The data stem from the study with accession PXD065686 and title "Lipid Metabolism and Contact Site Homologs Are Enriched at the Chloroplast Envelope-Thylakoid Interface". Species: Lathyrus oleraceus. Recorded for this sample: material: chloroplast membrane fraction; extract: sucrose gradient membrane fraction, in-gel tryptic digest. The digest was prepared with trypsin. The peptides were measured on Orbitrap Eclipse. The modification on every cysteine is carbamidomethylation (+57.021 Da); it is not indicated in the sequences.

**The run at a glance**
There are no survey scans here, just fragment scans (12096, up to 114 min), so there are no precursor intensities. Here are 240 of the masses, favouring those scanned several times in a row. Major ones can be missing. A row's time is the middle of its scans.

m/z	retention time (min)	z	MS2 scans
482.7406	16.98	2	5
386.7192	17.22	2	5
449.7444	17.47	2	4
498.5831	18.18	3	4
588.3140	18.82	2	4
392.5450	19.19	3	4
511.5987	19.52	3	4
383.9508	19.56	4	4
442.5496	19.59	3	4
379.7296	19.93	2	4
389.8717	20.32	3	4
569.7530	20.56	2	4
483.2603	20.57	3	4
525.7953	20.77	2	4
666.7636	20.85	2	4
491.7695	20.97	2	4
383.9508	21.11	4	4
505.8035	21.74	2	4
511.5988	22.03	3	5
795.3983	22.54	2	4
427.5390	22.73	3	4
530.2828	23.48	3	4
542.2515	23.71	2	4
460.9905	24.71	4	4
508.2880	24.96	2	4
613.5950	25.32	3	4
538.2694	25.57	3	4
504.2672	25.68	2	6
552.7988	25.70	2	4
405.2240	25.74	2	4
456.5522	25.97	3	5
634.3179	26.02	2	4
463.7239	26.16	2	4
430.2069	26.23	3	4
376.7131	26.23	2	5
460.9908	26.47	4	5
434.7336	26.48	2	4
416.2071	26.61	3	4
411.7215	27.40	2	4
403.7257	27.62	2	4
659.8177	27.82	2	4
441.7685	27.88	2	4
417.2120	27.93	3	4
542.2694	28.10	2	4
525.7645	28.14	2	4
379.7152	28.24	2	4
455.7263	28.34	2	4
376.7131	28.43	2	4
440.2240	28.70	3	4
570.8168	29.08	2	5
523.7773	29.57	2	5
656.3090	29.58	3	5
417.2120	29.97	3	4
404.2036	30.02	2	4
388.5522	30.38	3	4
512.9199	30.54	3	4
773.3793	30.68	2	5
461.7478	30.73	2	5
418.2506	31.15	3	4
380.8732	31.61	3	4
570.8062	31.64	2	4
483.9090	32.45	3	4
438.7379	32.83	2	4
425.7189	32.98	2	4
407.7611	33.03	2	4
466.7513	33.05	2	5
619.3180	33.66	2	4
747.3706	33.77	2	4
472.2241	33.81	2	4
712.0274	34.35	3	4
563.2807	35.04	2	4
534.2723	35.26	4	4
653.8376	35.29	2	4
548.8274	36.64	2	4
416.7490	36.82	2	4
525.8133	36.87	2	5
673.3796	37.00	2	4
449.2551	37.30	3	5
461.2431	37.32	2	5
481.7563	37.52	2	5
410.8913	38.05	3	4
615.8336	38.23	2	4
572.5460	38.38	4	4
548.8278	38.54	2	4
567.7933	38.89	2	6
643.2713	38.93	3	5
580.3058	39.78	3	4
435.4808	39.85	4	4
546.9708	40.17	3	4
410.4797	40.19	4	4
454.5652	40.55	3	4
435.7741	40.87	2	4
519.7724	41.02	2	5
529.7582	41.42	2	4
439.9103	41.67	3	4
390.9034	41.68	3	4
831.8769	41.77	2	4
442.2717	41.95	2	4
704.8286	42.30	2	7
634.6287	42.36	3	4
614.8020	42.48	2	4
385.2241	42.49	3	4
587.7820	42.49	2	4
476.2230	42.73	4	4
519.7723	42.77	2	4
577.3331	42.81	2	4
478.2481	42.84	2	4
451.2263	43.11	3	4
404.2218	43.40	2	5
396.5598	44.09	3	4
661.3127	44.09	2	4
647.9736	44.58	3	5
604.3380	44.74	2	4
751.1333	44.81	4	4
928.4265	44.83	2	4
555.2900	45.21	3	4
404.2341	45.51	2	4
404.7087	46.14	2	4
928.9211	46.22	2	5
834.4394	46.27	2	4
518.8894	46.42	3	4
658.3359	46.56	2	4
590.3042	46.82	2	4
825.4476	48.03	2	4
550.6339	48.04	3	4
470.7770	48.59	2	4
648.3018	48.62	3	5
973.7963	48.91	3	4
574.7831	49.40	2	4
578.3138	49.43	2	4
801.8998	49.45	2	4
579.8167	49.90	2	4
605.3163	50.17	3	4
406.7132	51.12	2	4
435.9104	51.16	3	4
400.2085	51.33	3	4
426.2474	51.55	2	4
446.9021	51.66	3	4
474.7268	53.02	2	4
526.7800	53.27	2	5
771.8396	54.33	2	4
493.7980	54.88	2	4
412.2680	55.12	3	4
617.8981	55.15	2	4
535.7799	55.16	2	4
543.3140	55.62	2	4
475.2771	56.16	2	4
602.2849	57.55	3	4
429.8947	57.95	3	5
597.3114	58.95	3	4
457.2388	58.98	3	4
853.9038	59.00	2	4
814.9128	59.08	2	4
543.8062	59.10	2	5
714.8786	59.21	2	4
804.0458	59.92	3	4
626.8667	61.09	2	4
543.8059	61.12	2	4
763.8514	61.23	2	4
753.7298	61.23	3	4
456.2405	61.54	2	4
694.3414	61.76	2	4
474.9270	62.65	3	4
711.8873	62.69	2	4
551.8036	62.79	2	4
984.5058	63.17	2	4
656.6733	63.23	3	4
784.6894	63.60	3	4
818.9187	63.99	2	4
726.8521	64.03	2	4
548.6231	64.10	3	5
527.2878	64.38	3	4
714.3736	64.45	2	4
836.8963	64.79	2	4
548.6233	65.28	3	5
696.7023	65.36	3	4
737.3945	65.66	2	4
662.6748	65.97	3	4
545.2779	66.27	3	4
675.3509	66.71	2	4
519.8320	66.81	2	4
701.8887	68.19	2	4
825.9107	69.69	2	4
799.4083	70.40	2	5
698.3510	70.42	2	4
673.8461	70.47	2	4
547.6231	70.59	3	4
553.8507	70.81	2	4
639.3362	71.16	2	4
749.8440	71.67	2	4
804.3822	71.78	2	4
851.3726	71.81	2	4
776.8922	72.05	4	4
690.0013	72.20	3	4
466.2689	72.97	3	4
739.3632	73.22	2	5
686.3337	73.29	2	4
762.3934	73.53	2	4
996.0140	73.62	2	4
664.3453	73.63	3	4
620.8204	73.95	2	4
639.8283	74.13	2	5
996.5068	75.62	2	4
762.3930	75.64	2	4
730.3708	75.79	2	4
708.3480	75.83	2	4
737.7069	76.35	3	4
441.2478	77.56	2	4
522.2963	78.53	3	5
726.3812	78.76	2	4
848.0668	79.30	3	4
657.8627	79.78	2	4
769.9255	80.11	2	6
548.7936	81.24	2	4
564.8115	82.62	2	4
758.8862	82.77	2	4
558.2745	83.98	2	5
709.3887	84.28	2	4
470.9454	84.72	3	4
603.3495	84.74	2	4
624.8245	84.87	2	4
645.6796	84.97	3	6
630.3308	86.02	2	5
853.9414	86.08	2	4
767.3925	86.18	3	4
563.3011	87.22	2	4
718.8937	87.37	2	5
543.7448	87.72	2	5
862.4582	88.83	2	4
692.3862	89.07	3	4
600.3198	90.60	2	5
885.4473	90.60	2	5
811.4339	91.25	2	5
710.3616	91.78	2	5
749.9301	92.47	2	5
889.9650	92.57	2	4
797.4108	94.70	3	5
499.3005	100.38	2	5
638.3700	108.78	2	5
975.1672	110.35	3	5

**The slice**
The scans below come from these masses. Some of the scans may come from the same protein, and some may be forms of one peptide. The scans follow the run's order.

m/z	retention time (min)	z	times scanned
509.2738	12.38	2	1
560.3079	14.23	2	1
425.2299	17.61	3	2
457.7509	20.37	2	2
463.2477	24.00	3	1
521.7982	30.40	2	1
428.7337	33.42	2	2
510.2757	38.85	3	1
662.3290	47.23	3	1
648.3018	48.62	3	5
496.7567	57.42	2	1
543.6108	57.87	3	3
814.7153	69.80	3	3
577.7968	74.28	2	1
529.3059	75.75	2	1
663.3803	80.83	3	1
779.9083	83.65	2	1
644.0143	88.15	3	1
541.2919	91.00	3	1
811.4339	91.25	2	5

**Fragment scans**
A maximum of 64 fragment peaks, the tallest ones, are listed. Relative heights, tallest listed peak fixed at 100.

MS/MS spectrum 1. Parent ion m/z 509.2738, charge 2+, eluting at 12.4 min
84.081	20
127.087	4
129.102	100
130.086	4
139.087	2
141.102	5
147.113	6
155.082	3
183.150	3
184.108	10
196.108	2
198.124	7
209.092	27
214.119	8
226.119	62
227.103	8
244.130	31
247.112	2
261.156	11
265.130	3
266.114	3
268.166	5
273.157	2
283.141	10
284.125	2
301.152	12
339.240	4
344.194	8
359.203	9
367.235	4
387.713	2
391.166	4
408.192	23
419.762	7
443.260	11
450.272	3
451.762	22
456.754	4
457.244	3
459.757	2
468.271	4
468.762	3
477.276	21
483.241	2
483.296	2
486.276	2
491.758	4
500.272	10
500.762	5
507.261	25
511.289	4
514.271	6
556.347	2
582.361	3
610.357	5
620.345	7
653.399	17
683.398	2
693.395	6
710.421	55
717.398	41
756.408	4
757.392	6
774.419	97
Top hit: DKGPIVM(+15.99)NK [very high, 99%]
Marked peaks: 84.081: imm K-NH3 | 127.087: GP-CO internal | 129.102: y1-H2O | 130.086: y1-NH3 | 147.113: y1 | 155.082: GP internal | 226.119: b2-H2O | 227.103: b2-NH3 | 244.130: b2 | 247.112: VM(+15.99) internal | 261.156: y2 | 268.166: GPI internal | 273.157: a3 | 283.141: b3-H2O | 284.125: b3-NH3 | 301.152: b3 | 344.194: y3-CH4SO | 359.203: y6++ | 367.235: GPIV internal | 387.713: y7++ | 391.166: y3-NH3 | 408.192: y3 | 419.762: y8-CH4SO++ | 443.260: y4-CH4SO | 451.762: y8++ | 477.276: precursor-CH4SO++ | 483.296: a5 | 500.272: precursor-H2O++ | 500.762: precursor-NH3++ | 507.261: y4 | 511.289: b5 | 556.347: y5-CH4SO | 582.361: a6 | 610.357: b6 | 620.345: y5 | 653.399: y6-CH4SO | 693.395: b7-CH4SO | 710.421: y7-CH4SO | 717.398: y6 | 757.392: b7 | 774.419: y7

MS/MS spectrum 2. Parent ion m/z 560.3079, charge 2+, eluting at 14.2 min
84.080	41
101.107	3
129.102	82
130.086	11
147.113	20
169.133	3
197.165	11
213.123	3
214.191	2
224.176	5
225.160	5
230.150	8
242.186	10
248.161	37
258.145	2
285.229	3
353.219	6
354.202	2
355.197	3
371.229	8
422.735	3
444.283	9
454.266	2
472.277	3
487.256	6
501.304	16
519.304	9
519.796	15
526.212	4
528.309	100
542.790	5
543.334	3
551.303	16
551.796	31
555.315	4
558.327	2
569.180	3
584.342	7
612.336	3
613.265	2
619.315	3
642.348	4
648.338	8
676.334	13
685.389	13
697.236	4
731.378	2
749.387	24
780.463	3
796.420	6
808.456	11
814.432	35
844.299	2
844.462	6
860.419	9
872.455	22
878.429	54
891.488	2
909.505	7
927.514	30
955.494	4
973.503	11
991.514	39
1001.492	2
Top hit: KLETM(+15.99)GPVTK [very high, 99%]
Marked peaks: 84.080: imm K-NH3 | 101.107: a1 | 129.102: y1-H2O | 130.086: y1-NH3 | 147.113: y1 | 214.191: a2 | 224.176: b2-H2O | 225.160: b2-NH3 | 230.150: y2-H2O | 242.186: b2 | 248.161: y2 | 353.219: b3-H2O | 354.202: b3-NH3 | 355.197: GPVT internal | 371.229: b3 | 444.283: y4 | 454.266: b4-H2O | 472.277: b4 | 487.256: b9++ | 501.304: y5 | 528.309: precursor-CH4SO++ | 551.303: precursor-H2O++ | 551.796: precursor-NH3++ | 555.315: b5-CH4SO | 584.342: y6-CH4SO | 612.336: b6-CH4SO | 619.315: b5 | 648.338: y6 | 676.334: b6 | 685.389: y7-CH4SO | 731.378: y7-H2O | 749.387: y7 | 808.456: b8-CH4SO | 814.432: y8-CH4SO | 844.462: a8 | 860.419: y8-H2O | 872.455: b8 | 878.429: y8 | 909.505: b9-CH4SO | 927.514: y9-CH4SO | 955.494: b9-H2O | 973.503: b9 | 991.514: y9

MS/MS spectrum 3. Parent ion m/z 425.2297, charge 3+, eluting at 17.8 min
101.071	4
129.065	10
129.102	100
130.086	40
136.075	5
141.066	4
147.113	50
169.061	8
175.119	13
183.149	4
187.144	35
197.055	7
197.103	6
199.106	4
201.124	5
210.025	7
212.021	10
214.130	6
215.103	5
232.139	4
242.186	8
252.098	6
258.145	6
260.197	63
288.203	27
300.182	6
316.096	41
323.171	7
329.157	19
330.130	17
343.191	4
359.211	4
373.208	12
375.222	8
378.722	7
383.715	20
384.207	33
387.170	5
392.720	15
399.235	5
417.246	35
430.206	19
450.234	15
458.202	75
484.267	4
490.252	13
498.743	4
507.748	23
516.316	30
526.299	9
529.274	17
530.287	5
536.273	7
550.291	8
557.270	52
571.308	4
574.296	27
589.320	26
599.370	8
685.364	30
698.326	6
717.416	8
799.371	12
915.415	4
Top hit: GRDEVKVDDLK [very high, 99%]
Marked peaks: 129.102: y1-H2O | 130.086: y1-NH3 | 147.113: y1 | 197.103: b2-NH3 | 214.130: b2 | 215.103: VD internal | 242.186: y2-H2O | 260.197: y2 | 329.157: b3 | 330.130: VDD internal | 359.211: y6++ | 375.222: y3 | 383.715: b7-H2O++ | 384.207: b7-NH3++ | 392.720: b7++ | 430.206: a4 | 450.234: b8++ | 458.202: b4 | 490.252: y4 | 498.743: b9-H2O++ | 507.748: b9++ | 529.274: a5 | 557.270: b5 | 571.308: y5-H2O | 589.320: y5 | 685.364: b6 | 717.416: y6

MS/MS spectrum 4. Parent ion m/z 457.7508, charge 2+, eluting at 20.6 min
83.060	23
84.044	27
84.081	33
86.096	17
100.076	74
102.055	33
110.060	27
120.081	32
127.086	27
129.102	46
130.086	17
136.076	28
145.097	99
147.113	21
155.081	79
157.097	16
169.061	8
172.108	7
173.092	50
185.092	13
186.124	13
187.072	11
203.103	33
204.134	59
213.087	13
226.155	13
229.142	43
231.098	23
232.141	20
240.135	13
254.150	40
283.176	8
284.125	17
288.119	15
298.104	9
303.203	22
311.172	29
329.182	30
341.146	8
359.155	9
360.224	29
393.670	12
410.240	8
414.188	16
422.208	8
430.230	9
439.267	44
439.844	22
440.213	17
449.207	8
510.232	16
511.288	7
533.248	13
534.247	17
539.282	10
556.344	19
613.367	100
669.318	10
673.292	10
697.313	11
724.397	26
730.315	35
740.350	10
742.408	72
Top hit: ATEGVPGVGK [very high, 99%]
Marked peaks: 84.044: imm E-H2O | 84.081: imm K-NH3 | 102.055: imm E | 129.102: y1-H2O | 130.086: y1-NH3 | 145.097: a2 | 147.113: y1 | 155.081: b2-H2O | 157.097: GV internal | 169.061: EG-H2O internal | 173.092: b2 | 186.124: y2-H2O | 187.072: EG internal | 203.103: TE-CO internal | 204.134: y2 | 213.087: TE-H2O internal | 229.142: y5++ | 231.098: TE internal | 254.150: GVP internal | 284.125: b3-H2O | 288.119: TEG internal | 303.203: y3 | 311.172: GVPG internal | 341.146: b4-H2O | 359.155: b4 | 360.224: y4 | 440.213: b5-H2O | 556.344: y6 | 613.367: y7 | 724.397: y8-H2O | 742.408: y8

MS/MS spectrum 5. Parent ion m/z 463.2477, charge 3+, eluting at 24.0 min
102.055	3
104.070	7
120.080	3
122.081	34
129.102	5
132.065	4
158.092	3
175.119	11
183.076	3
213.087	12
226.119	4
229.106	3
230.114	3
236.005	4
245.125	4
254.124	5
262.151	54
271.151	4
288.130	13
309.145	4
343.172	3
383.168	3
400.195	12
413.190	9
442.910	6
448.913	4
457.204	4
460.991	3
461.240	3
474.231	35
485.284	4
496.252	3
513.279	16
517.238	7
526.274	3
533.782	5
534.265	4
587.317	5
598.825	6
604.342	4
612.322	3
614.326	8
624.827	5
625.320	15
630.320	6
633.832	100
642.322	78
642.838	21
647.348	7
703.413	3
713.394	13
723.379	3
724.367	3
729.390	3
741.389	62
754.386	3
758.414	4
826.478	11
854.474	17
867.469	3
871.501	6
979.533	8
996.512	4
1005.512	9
Top hit: none found

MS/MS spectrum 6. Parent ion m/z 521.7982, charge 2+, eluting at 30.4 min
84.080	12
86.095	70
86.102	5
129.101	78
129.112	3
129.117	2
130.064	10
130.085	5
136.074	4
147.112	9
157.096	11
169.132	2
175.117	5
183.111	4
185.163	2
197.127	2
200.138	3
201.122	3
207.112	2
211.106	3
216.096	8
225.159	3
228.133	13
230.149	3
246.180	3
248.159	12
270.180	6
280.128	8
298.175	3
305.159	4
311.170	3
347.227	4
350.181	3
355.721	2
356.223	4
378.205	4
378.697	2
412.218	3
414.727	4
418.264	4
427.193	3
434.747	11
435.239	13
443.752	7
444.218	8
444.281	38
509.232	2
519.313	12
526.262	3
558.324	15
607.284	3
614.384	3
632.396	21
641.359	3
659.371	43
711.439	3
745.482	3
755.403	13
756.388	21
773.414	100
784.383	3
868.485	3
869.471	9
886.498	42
Top hit: GVINTNPVTK [very high, 99%]
Marked peaks: 84.080: imm K-NH3 | 86.095: imm L/I | 129.101: a2 | 130.085: y1-NH3 | 147.112: y1 | 157.096: b2 | 169.132: PV-CO internal | 183.111: VT-H2O internal | 197.127: PV internal | 200.138: IN-CO internal | 201.122: VT internal | 216.096: NT internal | 228.133: IN internal | 230.149: y2-H2O | 248.159: y2 | 270.180: b3 | 298.175: PVT internal | 311.170: NPV internal | 347.227: y3 | 378.205: y7-H2O++ | 378.697: y7-NH3++ | 412.218: TNPV internal | 427.193: NTNP internal | 434.747: y8-H2O++ | 435.239: y8-NH3++ | 443.752: y8++ | 444.281: y4 | 558.324: y5 | 641.359: y6-H2O | 659.371: y6 | 755.403: y7-H2O | 756.388: y7-NH3 | 773.414: y7 | 868.485: y8-H2O | 869.471: y8-NH3 | 886.498: y8

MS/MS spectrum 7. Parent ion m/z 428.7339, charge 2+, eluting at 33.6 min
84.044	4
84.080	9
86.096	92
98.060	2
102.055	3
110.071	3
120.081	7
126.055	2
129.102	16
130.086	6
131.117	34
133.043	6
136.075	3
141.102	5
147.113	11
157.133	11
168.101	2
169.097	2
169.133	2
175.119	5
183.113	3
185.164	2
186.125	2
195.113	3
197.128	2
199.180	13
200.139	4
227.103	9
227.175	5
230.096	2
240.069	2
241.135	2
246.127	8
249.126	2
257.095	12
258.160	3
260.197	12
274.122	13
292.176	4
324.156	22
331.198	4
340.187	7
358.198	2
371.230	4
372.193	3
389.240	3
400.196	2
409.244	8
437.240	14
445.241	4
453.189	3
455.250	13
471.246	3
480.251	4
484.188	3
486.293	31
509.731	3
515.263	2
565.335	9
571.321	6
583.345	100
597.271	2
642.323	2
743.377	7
Top hit: ICPPEIK [low, 50%] / LCPPEIK [low, 50%]
Marked peaks, taking the likeliest candidate: 84.044: imm E-H2O | 84.080: imm K-NH3 | 86.096: imm L/I | 102.055: imm E | 129.102: y1-H2O | 130.086: y1-NH3 | 133.043: imm C(cam) | 147.113: y1 | 195.113: PP internal | 227.103: PE internal | 246.127: a2 | 260.197: y2 | 274.122: b2 | 292.176: y5++ | 324.156: PPE internal | 340.187: PEI internal | 371.230: y3-H2O | 372.193: y6++ | 389.240: y3 | 437.240: PPEI internal | 484.188: CPPE internal | 486.293: y4 | 565.335: y5-H2O | 583.345: y5 | 597.271: b5 | 743.377: y6

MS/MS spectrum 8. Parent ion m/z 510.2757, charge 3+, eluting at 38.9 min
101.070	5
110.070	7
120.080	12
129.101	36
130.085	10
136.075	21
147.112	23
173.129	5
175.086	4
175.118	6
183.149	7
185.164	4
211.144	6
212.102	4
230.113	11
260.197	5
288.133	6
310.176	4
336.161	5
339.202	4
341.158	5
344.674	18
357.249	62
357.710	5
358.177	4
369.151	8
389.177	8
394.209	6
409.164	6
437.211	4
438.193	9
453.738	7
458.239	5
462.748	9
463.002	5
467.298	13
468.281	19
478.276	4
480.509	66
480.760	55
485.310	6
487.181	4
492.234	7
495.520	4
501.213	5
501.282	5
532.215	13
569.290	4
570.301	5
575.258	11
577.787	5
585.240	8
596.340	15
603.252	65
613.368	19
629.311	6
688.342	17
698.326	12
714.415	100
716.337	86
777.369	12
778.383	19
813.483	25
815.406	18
Top hit: SSGHYALVTQQPLK [very high, 99%]
Marked peaks: 101.070: imm Q | 110.070: imm H | 129.101: y1-H2O | 130.085: y1-NH3 | 136.075: imm Y | 147.112: y1 | 183.149: PL-CO internal | 211.144: PL internal | 212.102: TQ-H2O internal | 230.113: TQ internal | 260.197: y2 | 339.202: QPL internal | 341.158: a4 | 357.249: y3 | 357.710: y6++ | 369.151: b4 | 467.298: y4-H2O | 468.281: y4-NH3 | 485.310: y4 | 532.215: b5 | 575.258: a6 | 577.787: b11-H2O++ | 585.240: b6-H2O | 596.340: y5-NH3 | 603.252: b6 | 613.368: y5 | 688.342: a7 | 698.326: b7-H2O | 714.415: y6 | 716.337: b7 | 813.483: y7 | 815.406: b8

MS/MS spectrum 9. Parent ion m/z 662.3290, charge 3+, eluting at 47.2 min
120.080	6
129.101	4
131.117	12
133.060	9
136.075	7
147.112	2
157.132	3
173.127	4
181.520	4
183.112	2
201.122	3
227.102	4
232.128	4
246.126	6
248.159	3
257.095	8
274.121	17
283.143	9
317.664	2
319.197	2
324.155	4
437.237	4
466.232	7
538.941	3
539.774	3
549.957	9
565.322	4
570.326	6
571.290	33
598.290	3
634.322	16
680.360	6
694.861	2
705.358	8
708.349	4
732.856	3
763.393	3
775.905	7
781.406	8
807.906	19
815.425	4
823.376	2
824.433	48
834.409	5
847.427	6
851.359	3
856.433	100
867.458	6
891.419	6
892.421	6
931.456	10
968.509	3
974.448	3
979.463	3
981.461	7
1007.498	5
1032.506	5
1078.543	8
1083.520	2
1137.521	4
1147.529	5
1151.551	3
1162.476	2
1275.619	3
Top hit: ICPPEIKDTPEAPAM(+15.99)ATK [low, 50%] / LCPPEIKDTPEAPAM(+15.99)ATK [low, 50%]
Marked peaks, taking the likeliest candidate: 129.101: y1-H2O | 147.112: y1 | 227.102: PE internal | 246.126: a2 | 248.159: y2 | 274.121: b2 | 317.664: y6++ | 319.197: y3 | 324.155: PPE internal | 437.237: PPEI internal | 466.232: y4 | 538.941: y15+++ | 570.326: y6-CH4SO | 571.290: y16+++ | 634.322: y6 | 680.360: PPEIKD internal | 694.861: y13++ | 705.358: y7 | 775.905: y15-CH4SO++ | 807.906: y15++ | 824.433: y16-CH4SO++ | 834.409: y8 | 847.427: y16-H2O++ | 856.433: y16++ | 867.458: y9-CH4SO | 931.456: y9 | 968.509: y10-CH4SO | 1032.506: y10 | 1147.529: y11 | 1275.619: y12

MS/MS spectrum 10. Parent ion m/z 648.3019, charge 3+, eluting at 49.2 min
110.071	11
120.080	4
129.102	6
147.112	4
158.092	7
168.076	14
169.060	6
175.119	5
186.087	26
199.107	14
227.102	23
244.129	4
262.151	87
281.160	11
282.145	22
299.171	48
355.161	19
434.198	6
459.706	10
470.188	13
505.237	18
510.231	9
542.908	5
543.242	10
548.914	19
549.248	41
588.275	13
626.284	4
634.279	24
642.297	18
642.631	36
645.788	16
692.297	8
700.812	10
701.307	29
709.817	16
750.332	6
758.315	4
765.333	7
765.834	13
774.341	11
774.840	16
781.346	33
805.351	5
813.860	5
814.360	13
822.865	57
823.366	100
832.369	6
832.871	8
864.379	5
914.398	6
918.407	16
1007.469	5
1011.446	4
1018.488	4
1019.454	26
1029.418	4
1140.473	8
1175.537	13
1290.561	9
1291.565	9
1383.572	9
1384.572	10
Top hit: none found

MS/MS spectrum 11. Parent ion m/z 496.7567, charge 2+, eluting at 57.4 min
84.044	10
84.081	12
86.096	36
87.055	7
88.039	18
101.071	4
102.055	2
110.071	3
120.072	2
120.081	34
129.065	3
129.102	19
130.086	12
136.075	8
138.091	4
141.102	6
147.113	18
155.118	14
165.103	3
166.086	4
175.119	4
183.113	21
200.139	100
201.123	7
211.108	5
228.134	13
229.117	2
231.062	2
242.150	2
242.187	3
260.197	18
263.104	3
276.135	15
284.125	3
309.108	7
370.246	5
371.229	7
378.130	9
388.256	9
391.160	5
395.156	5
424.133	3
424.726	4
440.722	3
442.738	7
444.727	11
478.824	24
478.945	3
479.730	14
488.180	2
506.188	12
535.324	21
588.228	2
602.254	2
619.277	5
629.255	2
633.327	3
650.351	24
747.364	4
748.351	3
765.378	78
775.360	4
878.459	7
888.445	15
Top hit: NLDDFQLK [very high, 99%]
Marked peaks: 84.044: imm Q-NH3 | 84.081: imm K-NH3 | 86.096: imm L/I | 87.055: a1 | 88.039: imm D | 101.071: imm Q | 120.081: imm F | 129.102: y1-H2O | 130.086: y1-NH3 | 147.113: y1 | 200.139: a2 | 201.123: LD-CO internal | 211.108: b2-NH3 | 228.134: b2 | 229.117: LD internal | 231.062: DD internal | 242.150: QL internal | 242.187: y2-H2O | 260.197: y2 | 263.104: DF internal | 276.135: FQ internal | 370.246: y3-H2O | 371.229: y3-NH3 | 378.130: DDF internal | 388.256: y3 | 391.160: DFQ internal | 506.188: DDFQ internal | 535.324: y4 | 588.228: b5-NH3 | 633.327: y5-NH3 | 650.351: y5 | 747.364: y6-H2O | 748.351: y6-NH3 | 765.378: y6 | 878.459: y7

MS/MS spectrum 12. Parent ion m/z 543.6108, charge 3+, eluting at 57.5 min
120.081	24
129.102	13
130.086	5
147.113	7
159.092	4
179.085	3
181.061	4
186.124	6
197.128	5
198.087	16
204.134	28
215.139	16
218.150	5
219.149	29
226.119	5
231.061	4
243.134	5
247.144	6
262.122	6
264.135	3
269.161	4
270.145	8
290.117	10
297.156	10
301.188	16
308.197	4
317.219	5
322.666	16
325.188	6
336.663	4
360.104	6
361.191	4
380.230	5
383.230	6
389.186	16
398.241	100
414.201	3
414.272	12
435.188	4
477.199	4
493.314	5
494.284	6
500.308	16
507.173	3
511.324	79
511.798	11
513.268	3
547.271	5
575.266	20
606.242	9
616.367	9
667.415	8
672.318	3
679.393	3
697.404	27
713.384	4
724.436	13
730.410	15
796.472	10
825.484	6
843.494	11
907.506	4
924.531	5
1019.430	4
Top hit: FVDDEPTTGGVIPPGK [very high, 99%]
Marked peaks: 120.081: imm F | 129.102: y1-H2O | 130.086: y1-NH3 | 147.113: y1 | 186.124: y2-H2O | 204.134: y2 | 219.149: a2 | 231.061: DD internal | 247.144: b2 | 301.188: y3 | 308.197: IPP internal | 360.104: DDE internal | 380.230: y4-H2O | 398.241: y4 | 414.201: PTTGG internal | 477.199: b4 | 511.324: y5 | 513.268: PTTGGV internal | 606.242: b5 | 667.415: y7 | 724.436: y8 | 825.484: y9 | 1019.430: b10
Probable co-eluting peptide: ELLNGELVAK, 2+, precursor 543.31. Ions: 218.150: y2 | 243.134: b2 | 317.219: y3 | 616.367: y6 | 730.410: y7 | 843.494: y8

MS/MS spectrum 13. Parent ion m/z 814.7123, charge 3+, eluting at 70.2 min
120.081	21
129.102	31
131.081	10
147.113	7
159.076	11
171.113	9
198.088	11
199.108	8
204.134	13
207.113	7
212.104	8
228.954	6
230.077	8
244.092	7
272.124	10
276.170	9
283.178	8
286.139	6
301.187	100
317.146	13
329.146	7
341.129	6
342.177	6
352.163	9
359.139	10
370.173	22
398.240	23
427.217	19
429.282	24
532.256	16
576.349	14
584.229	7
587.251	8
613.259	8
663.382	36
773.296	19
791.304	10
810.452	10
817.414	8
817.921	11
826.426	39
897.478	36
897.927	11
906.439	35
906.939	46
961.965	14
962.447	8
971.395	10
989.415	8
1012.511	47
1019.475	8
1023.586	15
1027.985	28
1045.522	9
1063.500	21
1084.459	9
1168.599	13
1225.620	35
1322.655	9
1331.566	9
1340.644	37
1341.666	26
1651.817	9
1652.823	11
Top hit: no reliable match
Part of the spectrum fits: GTGTANQCPTIDGGVDSFSFKPGK, 3+, precursor 814.39. Ions: 147.113: y1 | 159.076: b2 | 204.134: y2 | 301.187: y3 | 317.146: b4 | 429.282: y4 | 576.349: y5 | 663.382: y6 | 810.452: y7 | 897.478: y8 | 1012.511: y9 | 1168.599: y11 | 1225.620: y12 | 1340.644: y13

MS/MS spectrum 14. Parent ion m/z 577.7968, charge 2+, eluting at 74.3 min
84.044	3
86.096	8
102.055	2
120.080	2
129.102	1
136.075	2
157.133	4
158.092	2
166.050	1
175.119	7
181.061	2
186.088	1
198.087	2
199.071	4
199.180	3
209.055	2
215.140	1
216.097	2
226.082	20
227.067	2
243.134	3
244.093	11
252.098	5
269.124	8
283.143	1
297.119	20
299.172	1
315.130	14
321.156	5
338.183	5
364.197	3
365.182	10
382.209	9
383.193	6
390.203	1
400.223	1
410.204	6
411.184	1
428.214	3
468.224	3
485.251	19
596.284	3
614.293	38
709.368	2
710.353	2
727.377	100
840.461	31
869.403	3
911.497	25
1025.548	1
Top hit: ENAILEFYR [very high, 99%]
Marked peaks: 84.044: imm E-H2O | 86.096: imm L/I | 102.055: a1 | 120.080: imm F | 136.075: imm Y | 158.092: y1-NH3 | 175.119: y1 | 186.088: NA internal | 215.140: LE-CO internal | 216.097: a2 | 226.082: b2-H2O | 227.067: b2-NH3 | 243.134: LE internal | 244.093: b2 | 297.119: b3-H2O | 299.172: NAI internal | 315.130: b3 | 321.156: y2-NH3 | 338.183: y2 | 390.203: LEF internal | 410.204: b4-H2O | 411.184: b4-NH3 | 428.214: b4 | 468.224: y3-NH3 | 485.251: y3 | 596.284: y4-H2O | 614.293: y4 | 709.368: y5-H2O | 710.353: y5-NH3 | 727.377: y5 | 840.461: y6 | 911.497: y7 | 1025.548: y8

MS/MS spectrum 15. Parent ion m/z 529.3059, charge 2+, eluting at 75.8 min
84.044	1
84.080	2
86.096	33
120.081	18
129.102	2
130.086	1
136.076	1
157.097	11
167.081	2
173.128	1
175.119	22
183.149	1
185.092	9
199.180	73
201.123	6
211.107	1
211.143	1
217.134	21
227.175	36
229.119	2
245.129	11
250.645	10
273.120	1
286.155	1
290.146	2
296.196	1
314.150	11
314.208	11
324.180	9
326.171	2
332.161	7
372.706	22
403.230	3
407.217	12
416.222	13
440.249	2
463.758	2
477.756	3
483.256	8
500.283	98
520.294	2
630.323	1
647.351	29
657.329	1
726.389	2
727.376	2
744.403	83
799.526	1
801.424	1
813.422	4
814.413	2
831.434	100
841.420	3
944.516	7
Top hit: LLSPFPIDR [very high, 99%]
Marked peaks: 86.096: imm L/I | 120.081: imm F | 157.097: SP-CO internal | 167.081: SP-H2O internal | 173.128: LS-CO internal | 175.119: y1 | 183.149: PI-CO internal | 185.092: SP internal | 199.180: a2 | 201.123: LS internal | 211.143: PI internal | 217.134: PF-CO internal | 227.175: b2 | 229.119: ID internal | 245.129: PF internal | 250.645: y4++ | 273.120: y2-NH3 | 290.146: y2 | 296.196: b3-H2O | 314.150: SPF-H2O internal | 314.208: b3 | 324.180: y5++ | 326.171: PID internal | 332.161: SPF internal | 372.706: y6++ | 403.230: y3 | 407.217: y7-H2O++ | 416.222: y7++ | 463.758: y8-H2O++ | 483.256: y4-NH3 | 500.283: y4 | 630.323: y5-NH3 | 647.351: y5 | 726.389: y6-H2O | 727.376: y6-NH3 | 744.403: y6 | 813.422: y7-H2O | 814.413: y7-NH3 | 831.434: y7 | 944.516: y8

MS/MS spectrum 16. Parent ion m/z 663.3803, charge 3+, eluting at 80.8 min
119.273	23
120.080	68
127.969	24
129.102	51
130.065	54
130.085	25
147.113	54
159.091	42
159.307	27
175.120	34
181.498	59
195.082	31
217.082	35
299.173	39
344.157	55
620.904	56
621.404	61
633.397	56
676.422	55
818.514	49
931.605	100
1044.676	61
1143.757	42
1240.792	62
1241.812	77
Top hit: TGNAFEQPVIIGKPYILK [high, 90%]
Marked peaks: 120.080: imm F | 129.102: y1-H2O | 130.085: y1-NH3 | 147.113: y1 | 344.157: b4 | 620.904: y11++ | 621.404: y11++ isotope | 633.397: y5 | 676.422: y12-NH3++ | 818.514: y7 | 931.605: y8 | 1044.676: y9 | 1143.757: y10 | 1240.792: y11

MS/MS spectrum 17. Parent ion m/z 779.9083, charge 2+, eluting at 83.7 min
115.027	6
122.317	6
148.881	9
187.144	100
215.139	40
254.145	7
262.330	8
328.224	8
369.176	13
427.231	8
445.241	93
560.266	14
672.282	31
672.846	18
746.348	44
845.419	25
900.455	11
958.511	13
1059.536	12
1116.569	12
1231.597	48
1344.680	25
Top hit: TILDGTLVWDPSNK [very high, 99%]
Marked peaks: 187.144: a2 | 215.139: b2 | 328.224: b3 | 427.231: y4-H2O | 445.241: y4 | 560.266: y5 | 672.846: y12++ | 746.348: y6 | 845.419: y7 | 1116.569: y10 | 1231.597: y11 | 1344.680: y12

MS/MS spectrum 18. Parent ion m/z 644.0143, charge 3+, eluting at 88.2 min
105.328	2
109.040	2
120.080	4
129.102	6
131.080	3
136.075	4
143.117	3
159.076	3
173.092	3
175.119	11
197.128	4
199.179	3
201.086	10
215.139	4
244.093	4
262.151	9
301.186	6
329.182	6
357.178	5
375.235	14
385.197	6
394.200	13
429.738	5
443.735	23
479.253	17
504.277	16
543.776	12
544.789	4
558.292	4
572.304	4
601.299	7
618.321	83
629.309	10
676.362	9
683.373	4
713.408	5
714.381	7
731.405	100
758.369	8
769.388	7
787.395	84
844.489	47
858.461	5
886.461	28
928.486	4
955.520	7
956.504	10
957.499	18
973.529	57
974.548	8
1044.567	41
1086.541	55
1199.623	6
Top hit: ASGLKDSQVAEILNEISR [very high, 99%]
Marked peaks: 131.080: a2 | 159.076: b2 | 173.092: AE-CO internal | 175.119: y1 | 201.086: AE internal | 244.093: NE internal | 262.151: y2 | 301.186: a4 | 329.182: b4 | 357.178: LNE internal | 375.235: y3 | 385.197: b8-H2O++ | 394.200: b8++ | 443.735: b9++ | 479.253: b10++ | 504.277: y4 | 543.776: b11++ | 572.304: b6 | 601.299: y5-NH3 | 618.321: y5 | 714.381: y6-NH3 | 731.405: y6 | 769.388: b8-H2O | 787.395: b8 | 844.489: y7 | 858.461: a9 | 886.461: b9 | 955.520: y8-H2O | 956.504: y8-NH3 | 957.499: b10 | 973.529: y8 | 1044.567: y9 | 1086.541: b11 | 1199.623: b12

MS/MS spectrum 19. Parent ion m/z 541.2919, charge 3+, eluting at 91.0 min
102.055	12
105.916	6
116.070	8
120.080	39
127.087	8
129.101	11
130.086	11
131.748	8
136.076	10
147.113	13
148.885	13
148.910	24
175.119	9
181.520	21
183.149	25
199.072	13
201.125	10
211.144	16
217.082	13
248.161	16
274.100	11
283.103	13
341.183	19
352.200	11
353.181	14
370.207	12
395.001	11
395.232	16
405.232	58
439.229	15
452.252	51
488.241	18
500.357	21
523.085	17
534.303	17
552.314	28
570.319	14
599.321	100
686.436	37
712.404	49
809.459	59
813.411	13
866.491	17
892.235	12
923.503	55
Top hit: QALGLSEGGPLFGFTK [very high, 99%]
Marked peaks: 102.055: imm E | 116.070: y2-NH3++ | 120.080: imm F | 129.101: y1-H2O | 130.086: y1-NH3 | 147.113: y1 | 183.149: PL-CO internal | 199.072: SE-H2O internal | 201.125: LS internal | 211.144: PL internal | 217.082: SE internal | 248.161: y2 | 352.200: b4-H2O | 353.181: b4-NH3 | 370.207: b4 | 395.232: y3 | 405.232: y7++ | 452.252: y4 | 552.314: b6-H2O | 570.319: b6 | 599.321: y5 | 712.404: y6 | 809.459: y7 | 813.411: b9 | 866.491: y8 | 923.503: y9

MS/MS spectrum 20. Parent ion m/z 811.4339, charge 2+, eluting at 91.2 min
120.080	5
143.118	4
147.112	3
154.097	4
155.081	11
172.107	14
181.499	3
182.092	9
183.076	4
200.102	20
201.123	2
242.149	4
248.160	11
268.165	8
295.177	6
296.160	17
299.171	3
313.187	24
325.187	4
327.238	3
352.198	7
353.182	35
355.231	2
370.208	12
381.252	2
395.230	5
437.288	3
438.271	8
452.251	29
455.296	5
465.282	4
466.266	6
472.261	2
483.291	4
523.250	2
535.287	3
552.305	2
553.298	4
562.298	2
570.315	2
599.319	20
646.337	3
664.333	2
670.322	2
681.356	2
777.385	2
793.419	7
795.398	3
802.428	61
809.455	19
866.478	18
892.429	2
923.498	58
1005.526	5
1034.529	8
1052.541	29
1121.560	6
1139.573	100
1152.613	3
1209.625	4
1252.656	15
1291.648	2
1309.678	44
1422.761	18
Same neutral mass as scan 19, at another charge and at about the same time. The peaks in common include that scan's y1, y2, y3, y4, y5, y7, y8 and y9.
Top hit: QALGLSEGGPLFGFTK [very high, 99%]
Marked peaks: 120.080: imm F | 147.112: y1 | 155.081: GP internal | 172.107: a2 | 182.092: b2-H2O | 183.076: b2-NH3 | 200.102: b2 | 201.123: LS internal | 242.149: ALG internal | 248.160: y2 | 268.165: GPL internal | 295.177: b3-H2O | 296.160: b3-NH3 | 313.187: b3 | 325.187: GGPL internal | 352.198: b4-H2O | 353.182: b4-NH3 | 355.231: ALGL internal | 370.208: b4 | 395.230: y3 | 452.251: y4 | 455.296: a5 | 465.282: b5-H2O | 466.266: b5-NH3 | 483.291: b5 | 553.298: b6-NH3 | 562.298: PLFGF internal | 599.319: y5 | 646.337: y13-H2O++ | 681.356: b7-H2O | 795.398: b9-H2O | 802.428: precursor-H2O++ | 809.455: y7 | 866.478: y8 | 923.498: y9 | 1034.529: y10-H2O | 1052.541: y10 | 1121.560: y11-H2O | 1139.573: y11 | 1152.613: b12-H2O | 1209.625: b13-H2O | 1252.656: y12 | 1309.678: y13 | 1422.761: y14

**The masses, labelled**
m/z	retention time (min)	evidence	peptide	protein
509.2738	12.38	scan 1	DKGPIVM(+15.99)NK	Armadillo-like repeats domain-containing protein (A0A9D4W7Y8)
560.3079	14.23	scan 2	KLETM(+15.99)GPVTK	Cytochrome P450-dit2 (A0A9D5H125)
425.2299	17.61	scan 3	GRDEVKVDDLK	Armadillo-like repeats domain-containing protein (A0A9D4W7Y8)
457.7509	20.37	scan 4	ATEGVPGVGK	EF-hand domain-containing protein (A0A9D4XQE1)
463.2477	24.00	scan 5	unknown	-
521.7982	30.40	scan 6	GVINTNPVTK	Phosphoglycerate mutase family protein (A0A9D4X9C5)
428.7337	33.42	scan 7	ICPPEIK (I or L uncertain)	Cytochrome P450-dit2 (A0A9D5H125)
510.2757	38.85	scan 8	SSGHYALVTQQPLK	rpoB
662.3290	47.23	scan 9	ICPPEIKDTPEAPAM(+15.99)ATK (I or L uncertain)	Cytochrome P450-dit2 (A0A9D5H125)
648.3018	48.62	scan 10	unknown	-
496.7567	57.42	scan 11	NLDDFQLK	Uncharacterized protein (A0A9D4YK10)
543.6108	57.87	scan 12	FVDDEPTTGGVIPPGK	Photosystem II 22 kDa protein, chloroplastic (A0A0N7BU01)
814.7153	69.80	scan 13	unknown	-
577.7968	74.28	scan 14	ENAILEFYR	rpoB
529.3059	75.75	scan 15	LLSPFPIDR	Uncharacterized protein (A0A9D4YK10)
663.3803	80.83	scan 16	TGNAFEQPVIIGKPYILK	rpoB
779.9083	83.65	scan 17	TILDGTLVWDPSNK	OEP24
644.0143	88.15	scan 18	ASGLKDSQVAEILNEISR	Armadillo-like repeats domain-containing protein (A0A9D4W7Y8)
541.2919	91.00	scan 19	QALGLSEGGPLFGFTK	Photosystem II 22 kDa protein, chloroplastic (A0A0N7BU01)
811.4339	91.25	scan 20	QALGLSEGGPLFGFTK	Photosystem II 22 kDa protein, chloroplastic (A0A0N7BU01)

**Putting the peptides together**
- Scans 1, 3 and 18: 3 peptides of Armadillo-like repeats domain-containing protein (KIW84_063209, A0A9D4W7Y8). These scans cover residues 166-176, 217-234 and 239-247 of its 330 residues.
- Scans 2, 7 and 9: 3 peptides of Cytochrome P450-dit2 (KIW84_015703, A0A9D5H125). These scans cover residues 329-356 of its 562 residues.
- Scans 8, 14 and 16: 3 peptides of DNA-directed RNA polymerase subunit beta (rpoB, D5MAK7). These scans cover residues 220-228, 932-949 and 962-975 of its 1070 residues.
- Scans 11 and 15: 2 peptides of Uncharacterized protein (KIW84_010008, A0A9D4YK10). These scans cover residues 203-210 and 272-280 of its 301 residues.
- Scans 12, 19 and 20: 2 peptides of Photosystem II 22 kDa protein, chloroplastic (KIW84_052636, A0A0N7BU01). These scans cover residues 163-178 and 182-197 of its 270 residues.